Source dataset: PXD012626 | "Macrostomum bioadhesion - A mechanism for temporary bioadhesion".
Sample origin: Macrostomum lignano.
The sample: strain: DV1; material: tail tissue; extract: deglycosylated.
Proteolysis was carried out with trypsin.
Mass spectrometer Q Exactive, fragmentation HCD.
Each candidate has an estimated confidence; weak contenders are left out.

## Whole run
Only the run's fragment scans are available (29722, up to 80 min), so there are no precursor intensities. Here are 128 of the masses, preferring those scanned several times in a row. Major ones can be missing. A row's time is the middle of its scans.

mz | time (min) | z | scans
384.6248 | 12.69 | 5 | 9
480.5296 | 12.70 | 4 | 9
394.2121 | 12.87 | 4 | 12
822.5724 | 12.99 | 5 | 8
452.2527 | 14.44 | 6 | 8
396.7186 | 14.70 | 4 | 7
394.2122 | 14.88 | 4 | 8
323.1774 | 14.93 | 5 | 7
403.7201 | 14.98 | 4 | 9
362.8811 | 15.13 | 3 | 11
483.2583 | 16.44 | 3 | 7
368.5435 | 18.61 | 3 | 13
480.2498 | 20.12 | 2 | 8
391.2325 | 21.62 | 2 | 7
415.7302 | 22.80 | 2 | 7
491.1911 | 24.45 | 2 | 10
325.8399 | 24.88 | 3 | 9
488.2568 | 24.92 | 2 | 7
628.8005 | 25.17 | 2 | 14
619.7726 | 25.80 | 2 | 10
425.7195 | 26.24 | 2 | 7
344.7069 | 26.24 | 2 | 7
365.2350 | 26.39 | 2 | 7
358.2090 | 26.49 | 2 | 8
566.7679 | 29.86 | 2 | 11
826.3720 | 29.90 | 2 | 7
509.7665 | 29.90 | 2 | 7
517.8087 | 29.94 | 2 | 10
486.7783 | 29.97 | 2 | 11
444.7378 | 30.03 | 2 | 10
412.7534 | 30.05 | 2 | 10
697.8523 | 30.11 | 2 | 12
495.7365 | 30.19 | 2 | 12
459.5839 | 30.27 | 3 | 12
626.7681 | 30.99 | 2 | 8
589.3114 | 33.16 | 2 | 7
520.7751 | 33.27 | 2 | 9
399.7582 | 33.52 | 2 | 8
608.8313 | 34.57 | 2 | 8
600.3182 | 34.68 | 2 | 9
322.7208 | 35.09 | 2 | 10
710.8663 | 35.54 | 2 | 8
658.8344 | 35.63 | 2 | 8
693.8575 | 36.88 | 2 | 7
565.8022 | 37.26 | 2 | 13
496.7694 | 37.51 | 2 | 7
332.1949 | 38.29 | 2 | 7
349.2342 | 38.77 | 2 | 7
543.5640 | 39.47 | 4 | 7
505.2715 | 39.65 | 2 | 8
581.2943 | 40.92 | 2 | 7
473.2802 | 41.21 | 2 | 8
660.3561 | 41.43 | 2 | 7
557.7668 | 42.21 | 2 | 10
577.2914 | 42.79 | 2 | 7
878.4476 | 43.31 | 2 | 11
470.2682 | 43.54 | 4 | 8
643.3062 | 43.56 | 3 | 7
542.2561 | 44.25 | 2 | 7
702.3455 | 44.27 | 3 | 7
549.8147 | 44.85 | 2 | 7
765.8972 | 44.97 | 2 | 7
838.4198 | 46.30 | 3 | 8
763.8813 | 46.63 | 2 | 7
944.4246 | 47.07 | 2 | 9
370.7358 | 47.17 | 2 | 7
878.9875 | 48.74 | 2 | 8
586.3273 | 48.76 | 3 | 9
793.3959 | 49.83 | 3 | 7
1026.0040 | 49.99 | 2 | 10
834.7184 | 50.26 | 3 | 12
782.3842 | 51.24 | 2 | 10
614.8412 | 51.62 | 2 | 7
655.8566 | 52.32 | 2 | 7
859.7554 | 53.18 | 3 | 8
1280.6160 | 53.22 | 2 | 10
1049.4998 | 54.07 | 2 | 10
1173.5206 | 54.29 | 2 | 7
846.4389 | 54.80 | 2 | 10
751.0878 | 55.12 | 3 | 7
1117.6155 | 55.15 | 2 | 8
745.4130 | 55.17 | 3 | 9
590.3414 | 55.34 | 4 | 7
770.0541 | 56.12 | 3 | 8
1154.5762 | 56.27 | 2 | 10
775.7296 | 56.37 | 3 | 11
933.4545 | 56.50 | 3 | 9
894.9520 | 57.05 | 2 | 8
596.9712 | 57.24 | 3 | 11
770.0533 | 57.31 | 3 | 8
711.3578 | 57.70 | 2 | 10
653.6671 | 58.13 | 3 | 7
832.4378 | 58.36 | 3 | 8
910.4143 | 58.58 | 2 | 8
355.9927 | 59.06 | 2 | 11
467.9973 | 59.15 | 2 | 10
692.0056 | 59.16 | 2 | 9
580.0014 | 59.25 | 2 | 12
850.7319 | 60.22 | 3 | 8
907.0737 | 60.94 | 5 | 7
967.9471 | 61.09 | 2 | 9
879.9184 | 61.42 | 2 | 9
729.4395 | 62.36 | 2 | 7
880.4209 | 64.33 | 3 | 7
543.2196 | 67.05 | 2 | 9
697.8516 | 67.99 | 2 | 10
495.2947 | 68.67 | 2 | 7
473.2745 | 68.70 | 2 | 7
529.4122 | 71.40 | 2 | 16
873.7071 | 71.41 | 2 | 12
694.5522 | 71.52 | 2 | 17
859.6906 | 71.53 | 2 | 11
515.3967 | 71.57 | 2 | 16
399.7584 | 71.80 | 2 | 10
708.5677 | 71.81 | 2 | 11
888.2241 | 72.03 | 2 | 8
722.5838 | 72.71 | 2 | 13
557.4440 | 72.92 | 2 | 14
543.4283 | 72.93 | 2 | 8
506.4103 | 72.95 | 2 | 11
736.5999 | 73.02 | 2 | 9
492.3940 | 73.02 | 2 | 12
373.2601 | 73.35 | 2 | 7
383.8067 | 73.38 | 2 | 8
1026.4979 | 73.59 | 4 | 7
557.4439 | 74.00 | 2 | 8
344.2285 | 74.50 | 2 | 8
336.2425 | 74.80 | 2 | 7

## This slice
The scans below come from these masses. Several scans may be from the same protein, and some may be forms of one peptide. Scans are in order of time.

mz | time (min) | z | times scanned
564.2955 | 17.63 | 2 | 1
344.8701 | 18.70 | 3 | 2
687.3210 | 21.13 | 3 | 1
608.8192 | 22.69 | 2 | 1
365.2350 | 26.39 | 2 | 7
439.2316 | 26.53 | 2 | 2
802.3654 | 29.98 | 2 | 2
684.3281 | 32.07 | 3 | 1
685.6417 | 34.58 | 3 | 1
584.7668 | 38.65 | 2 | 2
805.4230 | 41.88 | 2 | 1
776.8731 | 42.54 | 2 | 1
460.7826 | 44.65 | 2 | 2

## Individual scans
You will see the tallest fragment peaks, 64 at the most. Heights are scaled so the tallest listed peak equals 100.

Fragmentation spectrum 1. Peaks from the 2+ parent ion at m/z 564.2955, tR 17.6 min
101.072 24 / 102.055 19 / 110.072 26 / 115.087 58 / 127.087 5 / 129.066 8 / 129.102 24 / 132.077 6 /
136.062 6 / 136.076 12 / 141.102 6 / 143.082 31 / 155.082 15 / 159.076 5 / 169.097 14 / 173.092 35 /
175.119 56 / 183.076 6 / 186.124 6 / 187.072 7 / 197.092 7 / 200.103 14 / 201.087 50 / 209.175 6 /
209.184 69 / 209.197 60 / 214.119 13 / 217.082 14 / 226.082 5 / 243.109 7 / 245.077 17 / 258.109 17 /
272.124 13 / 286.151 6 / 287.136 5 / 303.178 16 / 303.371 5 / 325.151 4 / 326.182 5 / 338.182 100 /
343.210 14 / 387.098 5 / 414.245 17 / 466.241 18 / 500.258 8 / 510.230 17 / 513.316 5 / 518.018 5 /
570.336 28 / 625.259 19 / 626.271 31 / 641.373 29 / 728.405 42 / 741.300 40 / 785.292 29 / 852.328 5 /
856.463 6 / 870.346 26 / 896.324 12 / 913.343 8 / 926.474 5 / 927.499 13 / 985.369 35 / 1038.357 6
Sequence: AEAQSAGVAPAR (0.99)
Fragment matches:
175.119 → y1
201.087 → b2
728.405 → y8
173.092 → a2
641.373 → y7
570.336 → y6
101.072 → imm(Q)
102.055 → imm(E)
414.245 → y4
343.210 → y3
927.499 → y10
272.124 → b3
183.076 → b2-H2O
856.463 → y9
326.182 → y3-NH3
513.316 → y5
287.136 → int. AQS

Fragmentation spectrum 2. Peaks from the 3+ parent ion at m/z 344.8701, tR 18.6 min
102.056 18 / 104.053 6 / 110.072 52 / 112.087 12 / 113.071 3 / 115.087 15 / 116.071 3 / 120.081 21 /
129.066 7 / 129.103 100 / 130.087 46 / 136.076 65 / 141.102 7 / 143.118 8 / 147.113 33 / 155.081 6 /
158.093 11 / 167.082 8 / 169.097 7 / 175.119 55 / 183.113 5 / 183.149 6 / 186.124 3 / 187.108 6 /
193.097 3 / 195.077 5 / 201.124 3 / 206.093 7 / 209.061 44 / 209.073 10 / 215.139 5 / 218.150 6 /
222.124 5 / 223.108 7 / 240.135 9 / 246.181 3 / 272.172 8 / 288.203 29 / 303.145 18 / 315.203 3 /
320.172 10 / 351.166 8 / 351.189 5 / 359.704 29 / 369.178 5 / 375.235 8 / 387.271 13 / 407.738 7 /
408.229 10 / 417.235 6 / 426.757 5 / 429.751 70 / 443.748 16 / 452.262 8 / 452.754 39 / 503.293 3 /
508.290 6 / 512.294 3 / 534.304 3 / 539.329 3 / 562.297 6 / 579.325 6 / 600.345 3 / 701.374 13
Sequence: YRLERPAK (0.99)
Fragment matches:
129.103 → y1-H2O
136.076 → imm(Y)
130.087 → y1-NH3
147.113 → y1
359.704 → b5++
303.145 → b2-NH3
102.056 → imm(E)
443.748 → b7++
701.374 → b5-NH3
112.087 → imm(R-NH3)
408.229 → b6++
320.172 → b2
218.150 → y2
562.297 → b4
351.189 → b5-NH3++
426.757 → y7-NH3++
201.124 → y2-NH3
315.203 → y3
600.345 → y5
534.304 → a4

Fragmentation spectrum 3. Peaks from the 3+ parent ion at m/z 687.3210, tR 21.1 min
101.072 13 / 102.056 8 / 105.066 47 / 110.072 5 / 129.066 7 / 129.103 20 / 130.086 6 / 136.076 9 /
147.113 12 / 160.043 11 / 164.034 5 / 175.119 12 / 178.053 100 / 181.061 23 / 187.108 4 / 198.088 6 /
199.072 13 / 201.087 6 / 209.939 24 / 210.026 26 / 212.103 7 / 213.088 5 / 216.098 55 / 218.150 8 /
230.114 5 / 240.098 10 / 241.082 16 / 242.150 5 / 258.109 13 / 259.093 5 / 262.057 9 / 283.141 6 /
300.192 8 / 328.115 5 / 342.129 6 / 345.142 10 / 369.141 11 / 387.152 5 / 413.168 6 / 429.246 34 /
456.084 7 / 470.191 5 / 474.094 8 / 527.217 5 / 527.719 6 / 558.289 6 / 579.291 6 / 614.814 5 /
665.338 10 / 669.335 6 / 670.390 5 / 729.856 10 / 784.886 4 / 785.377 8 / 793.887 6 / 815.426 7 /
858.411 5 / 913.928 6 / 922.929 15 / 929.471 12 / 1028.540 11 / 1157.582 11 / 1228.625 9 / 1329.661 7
Sequence: SQEEQETAEVNKEEPNAK (0.99)
Fragment matches:
216.098 → b2
429.246 → y4
129.103 → y1-H2O
922.929 → y16++
101.072 → imm(Q)
199.072 → b2-NH3
929.471 → y8
147.113 → y1
369.141 → int. QEE-H2O
1157.582 → y10
1028.540 → y9
665.338 → y12++
345.142 → b3
729.856 → y13++
1228.625 → y11
218.150 → y2
102.056 → imm(E)
785.377 → y14-NH3++
815.426 → y7
1329.661 → y12
579.291 → y10++
913.928 → y16-H2O++
558.289 → y5
793.887 → y14++
198.088 → b2-H2O
283.141 → int. PNA
130.086 → y1-NH3
387.152 → int. QEE
858.411 → y15++
328.115 → b3-NH3
470.191 → int. EEPN
614.814 → y11++
784.886 → y14-H2O++

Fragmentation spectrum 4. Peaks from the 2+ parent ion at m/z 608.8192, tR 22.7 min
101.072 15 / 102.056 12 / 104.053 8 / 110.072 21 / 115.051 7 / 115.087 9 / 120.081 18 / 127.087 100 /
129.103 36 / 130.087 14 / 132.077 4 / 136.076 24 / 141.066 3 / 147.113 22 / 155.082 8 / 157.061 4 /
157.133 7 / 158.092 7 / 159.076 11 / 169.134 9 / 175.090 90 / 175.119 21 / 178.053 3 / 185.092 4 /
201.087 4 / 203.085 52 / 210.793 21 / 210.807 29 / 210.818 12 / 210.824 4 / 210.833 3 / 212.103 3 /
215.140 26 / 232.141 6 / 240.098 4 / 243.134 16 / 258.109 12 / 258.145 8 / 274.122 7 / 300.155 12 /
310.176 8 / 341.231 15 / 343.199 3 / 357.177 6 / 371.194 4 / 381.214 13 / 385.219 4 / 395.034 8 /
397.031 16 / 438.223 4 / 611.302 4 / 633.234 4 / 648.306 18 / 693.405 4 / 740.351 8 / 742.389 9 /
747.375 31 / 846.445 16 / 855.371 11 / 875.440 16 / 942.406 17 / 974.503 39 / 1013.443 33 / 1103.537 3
Sequence: IEGAVVNTNSGR (0.99)
Fragment matches:
974.503 → y10
747.375 → y7
215.140 → a2
175.119 → y1
648.306 → y6
846.445 → y8
243.134 → b2
102.056 → imm(E)
300.155 → b3
258.109 → int. EGA
158.092 → y1-NH3
232.141 → y2
357.177 → int. EGAV
371.194 → b4
240.098 → int. EGA-H2O
1103.537 → y11
343.199 → a4

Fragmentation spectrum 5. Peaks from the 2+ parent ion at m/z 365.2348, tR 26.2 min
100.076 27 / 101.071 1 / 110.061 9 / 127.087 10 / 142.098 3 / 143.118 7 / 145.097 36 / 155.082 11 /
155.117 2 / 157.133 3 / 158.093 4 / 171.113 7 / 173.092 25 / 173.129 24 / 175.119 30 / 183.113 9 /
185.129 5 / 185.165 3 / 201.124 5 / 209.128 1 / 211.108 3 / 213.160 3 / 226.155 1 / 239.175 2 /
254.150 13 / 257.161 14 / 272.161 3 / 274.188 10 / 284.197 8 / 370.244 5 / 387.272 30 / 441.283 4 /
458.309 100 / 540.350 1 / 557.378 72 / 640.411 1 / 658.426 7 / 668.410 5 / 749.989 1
Sequence: ATVAVLR (0.85); else ATVALVR (0.05)
Fragment matches, taking the likeliest candidate:
458.309 → y4
557.378 → y5
145.097 → a2
175.119 → y1
387.272 → y3
173.092 → b2
173.129 → int. TV-CO
254.150 → b3-H2O
155.082 → b2-H2O
183.113 → int. TV-H2O
284.197 → int. AVL
171.113 → int. VA
658.426 → y6
143.118 → int. VA-CO
370.244 → y3-NH3
201.124 → int. TV
158.093 → y1-NH3
441.283 → y4-NH3
213.160 → int. VL
185.165 → int. VL-CO
272.161 → b3
540.350 → y5-NH3
640.411 → y6-H2O

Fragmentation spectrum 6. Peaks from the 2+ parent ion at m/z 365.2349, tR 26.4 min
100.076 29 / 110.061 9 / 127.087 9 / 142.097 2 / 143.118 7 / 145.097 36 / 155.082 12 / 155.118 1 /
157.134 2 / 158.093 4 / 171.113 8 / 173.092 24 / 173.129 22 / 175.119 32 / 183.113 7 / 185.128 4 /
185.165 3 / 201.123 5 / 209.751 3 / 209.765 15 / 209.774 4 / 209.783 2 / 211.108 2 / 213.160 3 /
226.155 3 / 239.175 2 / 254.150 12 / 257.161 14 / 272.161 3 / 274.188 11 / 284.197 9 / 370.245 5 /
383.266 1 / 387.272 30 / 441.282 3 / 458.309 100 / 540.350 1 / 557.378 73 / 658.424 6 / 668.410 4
Same precursor as scan 5 and at about the same time. Shared peaks include scan 5's b2, b3, y1, y3, y4, y5 and y6.
Sequence: ATVAVLR (0.85); else ATVALVR (0.05)
Fragment matches, taking the likeliest candidate:
458.309 → y4
557.378 → y5
145.097 → a2
175.119 → y1
387.272 → y3
173.092 → b2
173.129 → int. TV-CO
254.150 → b3-H2O
155.082 → b2-H2O
284.197 → int. AVL
171.113 → int. VA
183.113 → int. TV-H2O
143.118 → int. VA-CO
658.424 → y6
370.245 → y3-NH3
201.123 → int. TV
158.093 → y1-NH3
213.160 → int. VL
272.161 → b3
441.282 → y4-NH3
185.165 → int. VL-CO
540.350 → y5-NH3
383.266 → int. VAVL

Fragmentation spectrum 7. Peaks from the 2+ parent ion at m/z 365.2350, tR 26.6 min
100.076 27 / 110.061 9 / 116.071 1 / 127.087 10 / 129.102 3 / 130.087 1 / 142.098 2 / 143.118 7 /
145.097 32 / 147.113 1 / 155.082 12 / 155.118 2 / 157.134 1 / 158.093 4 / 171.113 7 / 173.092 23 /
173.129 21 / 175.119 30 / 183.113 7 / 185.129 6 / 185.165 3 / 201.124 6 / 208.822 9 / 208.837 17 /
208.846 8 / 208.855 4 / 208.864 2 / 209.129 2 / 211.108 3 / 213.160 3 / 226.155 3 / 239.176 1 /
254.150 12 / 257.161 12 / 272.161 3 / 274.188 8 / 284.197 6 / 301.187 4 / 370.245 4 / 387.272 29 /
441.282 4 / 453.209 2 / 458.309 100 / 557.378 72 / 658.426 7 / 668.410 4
The same precursor as scan 6 and at about the same time. Recurring here: that scan's b2, b3, y1, y3, y4, y5 and y6.
Sequence: ATVAVLR (0.80); else ATVALVR (0.05)
Fragment matches, taking the likeliest candidate:
458.309 → y4
557.378 → y5
145.097 → a2
175.119 → y1
387.272 → y3
173.092 → b2
173.129 → int. TV-CO
155.082 → b2-H2O
254.150 → b3-H2O
658.426 → y6
171.113 → int. VA
143.118 → int. VA-CO
183.113 → int. TV-H2O
284.197 → int. AVL
201.124 → int. TV
370.245 → y3-NH3
158.093 → y1-NH3
441.282 → y4-NH3
185.165 → int. VL-CO
272.161 → b3
213.160 → int. VL

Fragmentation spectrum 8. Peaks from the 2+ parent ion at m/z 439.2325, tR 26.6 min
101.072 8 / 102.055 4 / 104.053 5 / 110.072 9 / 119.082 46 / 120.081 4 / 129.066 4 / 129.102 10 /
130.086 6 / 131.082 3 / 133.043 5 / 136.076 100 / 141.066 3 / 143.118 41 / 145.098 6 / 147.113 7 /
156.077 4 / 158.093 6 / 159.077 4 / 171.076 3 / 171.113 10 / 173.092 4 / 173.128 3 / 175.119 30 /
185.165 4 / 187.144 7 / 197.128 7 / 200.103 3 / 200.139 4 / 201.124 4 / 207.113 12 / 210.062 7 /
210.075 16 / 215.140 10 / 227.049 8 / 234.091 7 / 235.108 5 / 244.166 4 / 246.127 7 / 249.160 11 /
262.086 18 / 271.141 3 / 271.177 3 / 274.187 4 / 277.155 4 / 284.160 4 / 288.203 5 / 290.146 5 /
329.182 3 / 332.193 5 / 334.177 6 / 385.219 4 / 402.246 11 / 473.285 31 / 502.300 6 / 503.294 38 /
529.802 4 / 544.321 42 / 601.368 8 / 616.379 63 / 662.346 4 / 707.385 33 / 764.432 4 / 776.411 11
Sequence: TC[Carbamidomethyl]LTNIR (0.99)
Fragment matches:
616.379 → y5
503.294 → y4
175.119 → y1
262.086 → b2
776.411 → y6
402.246 → y3
234.091 → a2
158.093 → y1-NH3
133.043 → imm(C(cam))
288.203 → y2
385.219 → y3-NH3
329.182 → int. LTN
271.177 → y2-NH3

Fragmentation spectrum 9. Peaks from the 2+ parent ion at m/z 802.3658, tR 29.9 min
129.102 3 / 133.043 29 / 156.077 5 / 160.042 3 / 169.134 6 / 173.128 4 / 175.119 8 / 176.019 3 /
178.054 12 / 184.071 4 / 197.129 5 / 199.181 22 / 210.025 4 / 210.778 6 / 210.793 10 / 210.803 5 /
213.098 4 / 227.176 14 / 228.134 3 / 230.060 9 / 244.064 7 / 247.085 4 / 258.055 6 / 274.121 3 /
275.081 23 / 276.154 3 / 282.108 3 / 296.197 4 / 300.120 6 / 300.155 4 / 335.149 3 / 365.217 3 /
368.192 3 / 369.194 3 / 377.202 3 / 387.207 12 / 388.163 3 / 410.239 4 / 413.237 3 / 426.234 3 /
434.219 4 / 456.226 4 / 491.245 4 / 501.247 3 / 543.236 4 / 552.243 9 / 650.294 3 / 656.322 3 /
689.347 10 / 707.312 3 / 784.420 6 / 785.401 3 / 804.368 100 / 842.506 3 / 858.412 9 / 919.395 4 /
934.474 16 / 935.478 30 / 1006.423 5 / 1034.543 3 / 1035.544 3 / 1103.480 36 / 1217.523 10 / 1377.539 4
Sequence: LLC[Carbamidomethyl]NPSDPGSEVC[Carbamidomethyl]R (0.99)
Fragment matches:
804.368 → y7
1103.480 → y10
133.043 → imm(C(cam))
275.081 → int. C[Carbamidomethyl]N
199.181 → a2
227.176 → b2
387.207 → b3
1217.523 → y11
552.243 → y10++
175.119 → y1
300.120 → int. PSD
1006.423 → y9
919.395 → y8
434.219 → y3
543.236 → y10-H2O++
247.085 → int. C[Carbamidomethyl]N-CO
335.149 → y2
274.121 → int. LC[Carbamidomethyl]
282.108 → int. PSD-H2O
388.163 → int. LC[Carbamidomethyl]N
650.294 → y5
369.194 → b3-H2O
707.312 → y6
501.247 → b4

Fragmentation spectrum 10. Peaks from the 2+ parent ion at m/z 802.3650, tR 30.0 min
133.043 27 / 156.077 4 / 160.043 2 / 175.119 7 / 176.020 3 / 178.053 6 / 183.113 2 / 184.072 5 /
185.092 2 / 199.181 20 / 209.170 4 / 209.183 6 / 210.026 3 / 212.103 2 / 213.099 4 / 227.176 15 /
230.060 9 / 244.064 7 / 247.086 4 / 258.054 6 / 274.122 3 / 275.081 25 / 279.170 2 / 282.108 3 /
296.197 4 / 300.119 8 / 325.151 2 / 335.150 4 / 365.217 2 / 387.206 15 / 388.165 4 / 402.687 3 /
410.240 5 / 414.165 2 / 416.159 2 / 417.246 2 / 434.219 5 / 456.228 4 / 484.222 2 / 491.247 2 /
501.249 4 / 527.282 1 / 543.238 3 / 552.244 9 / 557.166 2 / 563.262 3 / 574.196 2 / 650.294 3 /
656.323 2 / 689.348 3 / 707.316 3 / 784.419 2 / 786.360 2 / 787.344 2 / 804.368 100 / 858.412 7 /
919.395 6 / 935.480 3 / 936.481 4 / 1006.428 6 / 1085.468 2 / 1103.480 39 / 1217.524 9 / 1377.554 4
The same precursor as scan 9 and at about the same time. Shared peaks include scan 9's y5, y6, y7, y8, y9, y10, y10++ and y11.
Sequence: LLC[Carbamidomethyl]NPSDPGSEVC[Carbamidomethyl]R (0.99)
Fragment matches:
804.368 → y7
1103.480 → y10
133.043 → imm(C(cam))
275.081 → int. C[Carbamidomethyl]N
199.181 → a2
227.176 → b2
387.206 → b3
552.244 → y10++
1217.524 → y11
300.119 → int. PSD
175.119 → y1
1006.428 → y9
919.395 → y8
434.219 → y3
388.165 → int. LC[Carbamidomethyl]N
335.150 → y2
247.086 → int. C[Carbamidomethyl]N-CO
1377.554 → y12
501.249 → b4
650.294 → y5
543.238 → y10-H2O++
282.108 → int. PSD-H2O
274.122 → int. LC[Carbamidomethyl]
563.262 → y4
707.316 → y6
402.687 → y7++
787.344 → y7-NH3
484.222 → b4-NH3
414.165 → int. NPSD
185.092 → int. PS
786.360 → y7-H2O
1085.468 → y10-H2O
212.103 → int. NP

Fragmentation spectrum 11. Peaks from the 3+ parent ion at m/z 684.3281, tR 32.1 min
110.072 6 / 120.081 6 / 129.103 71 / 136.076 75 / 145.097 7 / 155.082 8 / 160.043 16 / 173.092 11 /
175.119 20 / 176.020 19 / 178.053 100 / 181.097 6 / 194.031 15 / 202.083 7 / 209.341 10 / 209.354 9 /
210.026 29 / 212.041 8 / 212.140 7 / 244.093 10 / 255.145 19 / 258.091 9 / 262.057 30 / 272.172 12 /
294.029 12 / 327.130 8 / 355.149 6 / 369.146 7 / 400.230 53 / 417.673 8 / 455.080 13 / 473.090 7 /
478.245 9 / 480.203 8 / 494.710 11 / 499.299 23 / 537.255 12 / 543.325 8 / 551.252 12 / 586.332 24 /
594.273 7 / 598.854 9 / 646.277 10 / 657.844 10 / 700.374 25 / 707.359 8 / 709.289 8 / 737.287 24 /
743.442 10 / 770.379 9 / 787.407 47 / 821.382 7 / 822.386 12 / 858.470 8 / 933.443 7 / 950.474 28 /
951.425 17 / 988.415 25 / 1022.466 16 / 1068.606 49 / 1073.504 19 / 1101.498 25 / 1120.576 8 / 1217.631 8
Sequence: YC[Carbamidomethyl]RPC[Carbamidomethyl]PPGLYSNSVGAPR (0.99)
Fragment matches:
136.076 → imm(Y)
400.230 → y4
787.407 → y8
950.474 → y9
988.415 → b8
700.374 → y7
1101.498 → b9
737.287 → b5
586.332 → y6
499.299 → y5
175.119 → y1
1073.504 → a9
255.145 → y2-NH3
551.252 → b9++
272.172 → y2
494.710 → b8++
657.844 → y13++
770.379 → y8-NH3
258.091 → int. PC[Carbamidomethyl]
417.673 → b6++
1217.631 → y12
709.289 → a5
480.203 → b3
1120.576 → y11
155.082 → int. PG
933.443 → y9-NH3
202.083 → int. SN
369.146 → b5++

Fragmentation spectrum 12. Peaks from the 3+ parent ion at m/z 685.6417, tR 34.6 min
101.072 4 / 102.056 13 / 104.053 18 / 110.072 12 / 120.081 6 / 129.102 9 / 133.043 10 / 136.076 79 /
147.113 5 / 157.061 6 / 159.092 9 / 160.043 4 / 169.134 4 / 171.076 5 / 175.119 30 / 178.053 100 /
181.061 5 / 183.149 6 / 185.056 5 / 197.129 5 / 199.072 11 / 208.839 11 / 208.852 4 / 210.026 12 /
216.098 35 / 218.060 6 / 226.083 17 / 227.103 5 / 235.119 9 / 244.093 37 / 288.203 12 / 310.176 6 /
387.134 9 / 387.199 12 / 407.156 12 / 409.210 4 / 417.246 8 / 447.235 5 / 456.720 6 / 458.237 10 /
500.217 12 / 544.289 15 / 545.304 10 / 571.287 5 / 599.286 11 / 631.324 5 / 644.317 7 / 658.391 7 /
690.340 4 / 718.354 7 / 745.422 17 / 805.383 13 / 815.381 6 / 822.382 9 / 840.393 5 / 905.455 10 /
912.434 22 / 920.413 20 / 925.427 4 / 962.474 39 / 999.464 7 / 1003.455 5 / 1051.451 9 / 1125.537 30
Sequence: VPEC[Carbamidomethyl]LPGSYMDSSSPHYK isolated at M+1 (0.99)
Fragment matches:
136.076 → imm(Y)
920.413 → y8
104.053 → imm(M)
544.289 → y4
102.056 → imm(E)
805.383 → y7
110.072 → imm(H)
500.217 → int. PEC[Carbamidomethyl]L
599.286 → b5
133.043 → imm(C(cam))
822.382 → b8-H2O
387.134 → int. PEC[Carbamidomethyl]
1051.451 → y9
129.102 → y1-H2O
718.354 → y6
310.176 → y2
1003.455 → b9
840.393 → b8
147.113 → y1
447.235 → y3
197.129 → b2
571.287 → a5
631.324 → y5
169.134 → a2

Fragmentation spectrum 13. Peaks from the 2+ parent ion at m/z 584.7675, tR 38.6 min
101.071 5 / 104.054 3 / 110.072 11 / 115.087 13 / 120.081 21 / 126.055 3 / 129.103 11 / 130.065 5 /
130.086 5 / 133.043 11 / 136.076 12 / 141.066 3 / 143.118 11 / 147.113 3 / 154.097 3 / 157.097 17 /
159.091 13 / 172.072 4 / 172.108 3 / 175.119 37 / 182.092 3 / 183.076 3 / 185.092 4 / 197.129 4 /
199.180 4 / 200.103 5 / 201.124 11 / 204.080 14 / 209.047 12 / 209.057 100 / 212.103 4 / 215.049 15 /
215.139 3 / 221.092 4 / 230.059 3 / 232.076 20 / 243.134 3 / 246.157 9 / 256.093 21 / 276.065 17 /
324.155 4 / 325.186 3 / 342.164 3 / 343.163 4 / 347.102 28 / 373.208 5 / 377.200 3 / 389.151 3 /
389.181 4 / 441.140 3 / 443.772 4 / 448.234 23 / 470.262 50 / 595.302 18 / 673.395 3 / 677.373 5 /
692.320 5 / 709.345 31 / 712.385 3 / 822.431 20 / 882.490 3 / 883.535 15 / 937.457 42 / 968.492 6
Sequence: AC[Carbamidomethyl]DLNFAMAR (0.99)
Fragment matches:
937.457 → y8
175.119 → y1
709.345 → y6
347.102 → b3
448.234 → y4
120.081 → imm(F)
822.431 → y7
232.076 → b2
595.302 → y5
204.080 → a2
133.043 → imm(C(cam))
246.157 → y2
692.320 → y6-NH3
343.163 → int. DLN
389.151 → int. C[Carbamidomethyl]DL
377.200 → y3
104.054 → imm(M)

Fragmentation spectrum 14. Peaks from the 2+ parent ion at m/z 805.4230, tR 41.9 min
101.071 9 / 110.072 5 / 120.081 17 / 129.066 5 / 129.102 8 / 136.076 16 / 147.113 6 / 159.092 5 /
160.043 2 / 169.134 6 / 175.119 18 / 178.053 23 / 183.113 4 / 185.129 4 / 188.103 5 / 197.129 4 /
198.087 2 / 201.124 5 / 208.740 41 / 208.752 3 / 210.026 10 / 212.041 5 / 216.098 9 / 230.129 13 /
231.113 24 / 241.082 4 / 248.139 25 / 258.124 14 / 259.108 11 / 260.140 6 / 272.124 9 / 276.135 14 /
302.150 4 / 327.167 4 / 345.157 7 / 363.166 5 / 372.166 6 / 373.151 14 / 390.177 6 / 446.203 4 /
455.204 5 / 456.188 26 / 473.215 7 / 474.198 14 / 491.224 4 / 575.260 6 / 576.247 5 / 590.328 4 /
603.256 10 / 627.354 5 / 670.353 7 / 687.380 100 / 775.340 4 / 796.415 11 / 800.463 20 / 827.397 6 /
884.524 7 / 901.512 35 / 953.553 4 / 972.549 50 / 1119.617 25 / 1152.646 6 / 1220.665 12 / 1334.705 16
Sequence: QFNTFATIPAGSTVR (0.99)
Fragment matches:
687.380 → y7
972.549 → y10
901.512 → y9
1119.617 → y11
248.139 → a2
800.463 → y8
175.119 → y1
120.081 → imm(F)
1334.705 → y13
474.198 → b4-NH3
276.135 → b2
373.151 → b3-NH3
258.124 → b2-H2O
1220.665 → y12
259.108 → b2-NH3
796.415 → prec-H2O++
216.098 → int. NT
101.071 → a1
473.215 → b4-H2O
670.353 → y7-NH3
345.157 → int. FNT-H2O
390.177 → b3
372.166 → b3-H2O
129.066 → int. AG
201.124 → int. TV
188.103 → int. NT-CO
363.166 → int. FNT
491.224 → b4
183.113 → int. TV-H2O
590.328 → y6
198.087 → int. NT-H2O

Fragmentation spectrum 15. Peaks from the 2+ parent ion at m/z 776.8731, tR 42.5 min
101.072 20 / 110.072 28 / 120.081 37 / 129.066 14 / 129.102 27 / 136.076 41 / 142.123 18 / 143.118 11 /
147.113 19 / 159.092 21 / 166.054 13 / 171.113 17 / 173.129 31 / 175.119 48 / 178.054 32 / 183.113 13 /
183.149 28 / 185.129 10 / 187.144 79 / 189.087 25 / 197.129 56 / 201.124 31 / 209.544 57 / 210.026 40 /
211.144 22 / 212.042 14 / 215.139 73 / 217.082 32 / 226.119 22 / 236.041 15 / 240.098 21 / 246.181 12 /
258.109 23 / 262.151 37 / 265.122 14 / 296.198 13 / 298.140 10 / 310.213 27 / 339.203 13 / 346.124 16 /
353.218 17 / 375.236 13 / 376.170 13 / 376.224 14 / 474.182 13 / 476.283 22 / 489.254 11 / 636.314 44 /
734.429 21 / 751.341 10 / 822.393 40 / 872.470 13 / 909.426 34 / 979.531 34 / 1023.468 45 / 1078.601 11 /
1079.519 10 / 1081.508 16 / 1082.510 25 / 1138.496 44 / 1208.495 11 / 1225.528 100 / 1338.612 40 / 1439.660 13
Sequence: ITLSDNSWC[Carbamidomethyl]TISR (0.99)
Fragment matches:
1225.528 → y10
187.144 → a2
215.139 → b2
197.129 → b2-H2O
175.119 → y1
1023.468 → y8
1138.496 → y9
636.314 → y5
822.393 → y6
1338.612 → y11
262.151 → y2
909.426 → y7
173.129 → int. LS-CO
201.124 → int. LS
310.213 → b3-H2O
476.283 → y4
159.092 → imm(W)
1439.660 → y12
183.113 → int. LS-H2O
375.236 → y3
1208.495 → y10-NH3

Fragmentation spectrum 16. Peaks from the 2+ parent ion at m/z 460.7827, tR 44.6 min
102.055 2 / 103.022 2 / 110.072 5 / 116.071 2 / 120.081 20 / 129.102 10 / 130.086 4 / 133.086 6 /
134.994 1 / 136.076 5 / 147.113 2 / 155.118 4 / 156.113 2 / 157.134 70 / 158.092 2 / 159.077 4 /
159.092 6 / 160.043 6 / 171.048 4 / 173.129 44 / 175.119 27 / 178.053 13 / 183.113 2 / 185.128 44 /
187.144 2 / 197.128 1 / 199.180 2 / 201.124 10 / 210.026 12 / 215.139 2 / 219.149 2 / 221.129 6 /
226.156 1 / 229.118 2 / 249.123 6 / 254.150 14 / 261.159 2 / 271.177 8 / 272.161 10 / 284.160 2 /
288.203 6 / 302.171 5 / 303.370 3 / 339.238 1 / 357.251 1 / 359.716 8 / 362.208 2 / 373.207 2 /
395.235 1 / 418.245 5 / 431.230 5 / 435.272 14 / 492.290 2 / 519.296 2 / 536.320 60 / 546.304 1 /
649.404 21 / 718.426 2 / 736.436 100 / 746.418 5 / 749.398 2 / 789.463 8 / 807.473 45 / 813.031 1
Sequence: LASITFLR (0.99)
Fragment matches:
736.436 → y6
157.134 → a2
536.320 → y4
807.473 → y7
185.128 → b2
173.129 → int. SI-CO
175.119 → y1
649.404 → y5
120.081 → imm(F)
254.150 → b3-H2O
435.272 → y3
272.161 → b3
201.124 → int. SI
789.463 → y7-H2O
271.177 → y2-NH3
359.716 → y6-H2O++
288.203 → y2
221.129 → int. TF-CO
249.123 → int. TF
418.245 → y3-NH3
302.171 → int. SIT
159.077 → int. AS
215.139 → int. IT
158.092 → y1-NH3
362.208 → int. ITF
718.426 → y6-H2O
183.113 → int. SI-H2O
519.296 → y4-NH3
261.159 → int. FL
187.144 → int. IT-CO
284.160 → int. SIT-H2O
373.207 → int. ASIT
395.235 → y7-H2O++
197.128 → int. IT-H2O

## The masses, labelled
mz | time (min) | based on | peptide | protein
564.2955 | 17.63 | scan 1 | AEAQSAGVAPAR | AAA+ ATPase domain-containing protein (A0A267GW52)
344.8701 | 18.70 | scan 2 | YRLERPAK | Ephrin_rec_like domain-containing protein (A0A1I8IV39)
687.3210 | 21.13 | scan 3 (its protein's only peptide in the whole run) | SQEEQETAEVNKEEPNAK | Ig-like domain-containing protein (A0A1I8G0Z5) (rests on one peptide)
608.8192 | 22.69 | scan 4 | IEGAVVNTNSGR | AAA+ ATPase domain-containing protein (A0A267GW52)
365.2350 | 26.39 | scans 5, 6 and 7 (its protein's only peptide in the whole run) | ATVAVLR | Solute carrier organic anion transporter family member (A0A1I8GZJ6) (rests on one peptide)
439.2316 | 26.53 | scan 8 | TC[Carbamidomethyl]LTNIR | Ephrin_rec_like domain-containing protein (A0A1I8IV39)
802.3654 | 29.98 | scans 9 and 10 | LLC[Carbamidomethyl]NPSDPGSEVC[Carbamidomethyl]R | Ephrin_rec_like domain-containing protein (A0A1I8IV39)
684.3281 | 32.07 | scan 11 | YC[Carbamidomethyl]RPC[Carbamidomethyl]PPGLYSNSVGAPR | Ephrin_rec_like domain-containing protein (A0A1I8IV39)
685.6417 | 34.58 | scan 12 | VPEC[Carbamidomethyl]LPGSYMDSSSPHYK isolated at M+1 | Ephrin_rec_like domain-containing protein (A0A1I8IV39)
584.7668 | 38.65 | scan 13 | AC[Carbamidomethyl]DLNFAMAR | Ephrin_rec_like domain-containing protein (A0A1I8IV39)
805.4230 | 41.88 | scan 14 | QFNTFATIPAGSTVR | Ephrin_rec_like domain-containing protein (A0A1I8IV39)
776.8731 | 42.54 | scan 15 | ITLSDNSWC[Carbamidomethyl]TISR | Ephrin_rec_like domain-containing protein (A0A1I8IV39)
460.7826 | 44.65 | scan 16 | LASITFLR | Ephrin_rec_like domain-containing protein (A0A1I8IV39)

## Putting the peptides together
- Scans 1 and 4: 2 peptides of AAA+ ATPase domain-containing protein (BOX15_Mlig016204g1, A0A267GW52). These scans cover residues 1058-1069 and 3120-3131 of its 4690 residues.
- Scans 2, 8, 9, 10, 11, 12, 13, 14, 15 and 16: 9 peptides of Ephrin_rec_like domain-containing protein (A0A1I8IV39). These scans cover residues 55-90, 93-102, 123-143, 149-179 and 193-205 of its 401 residues.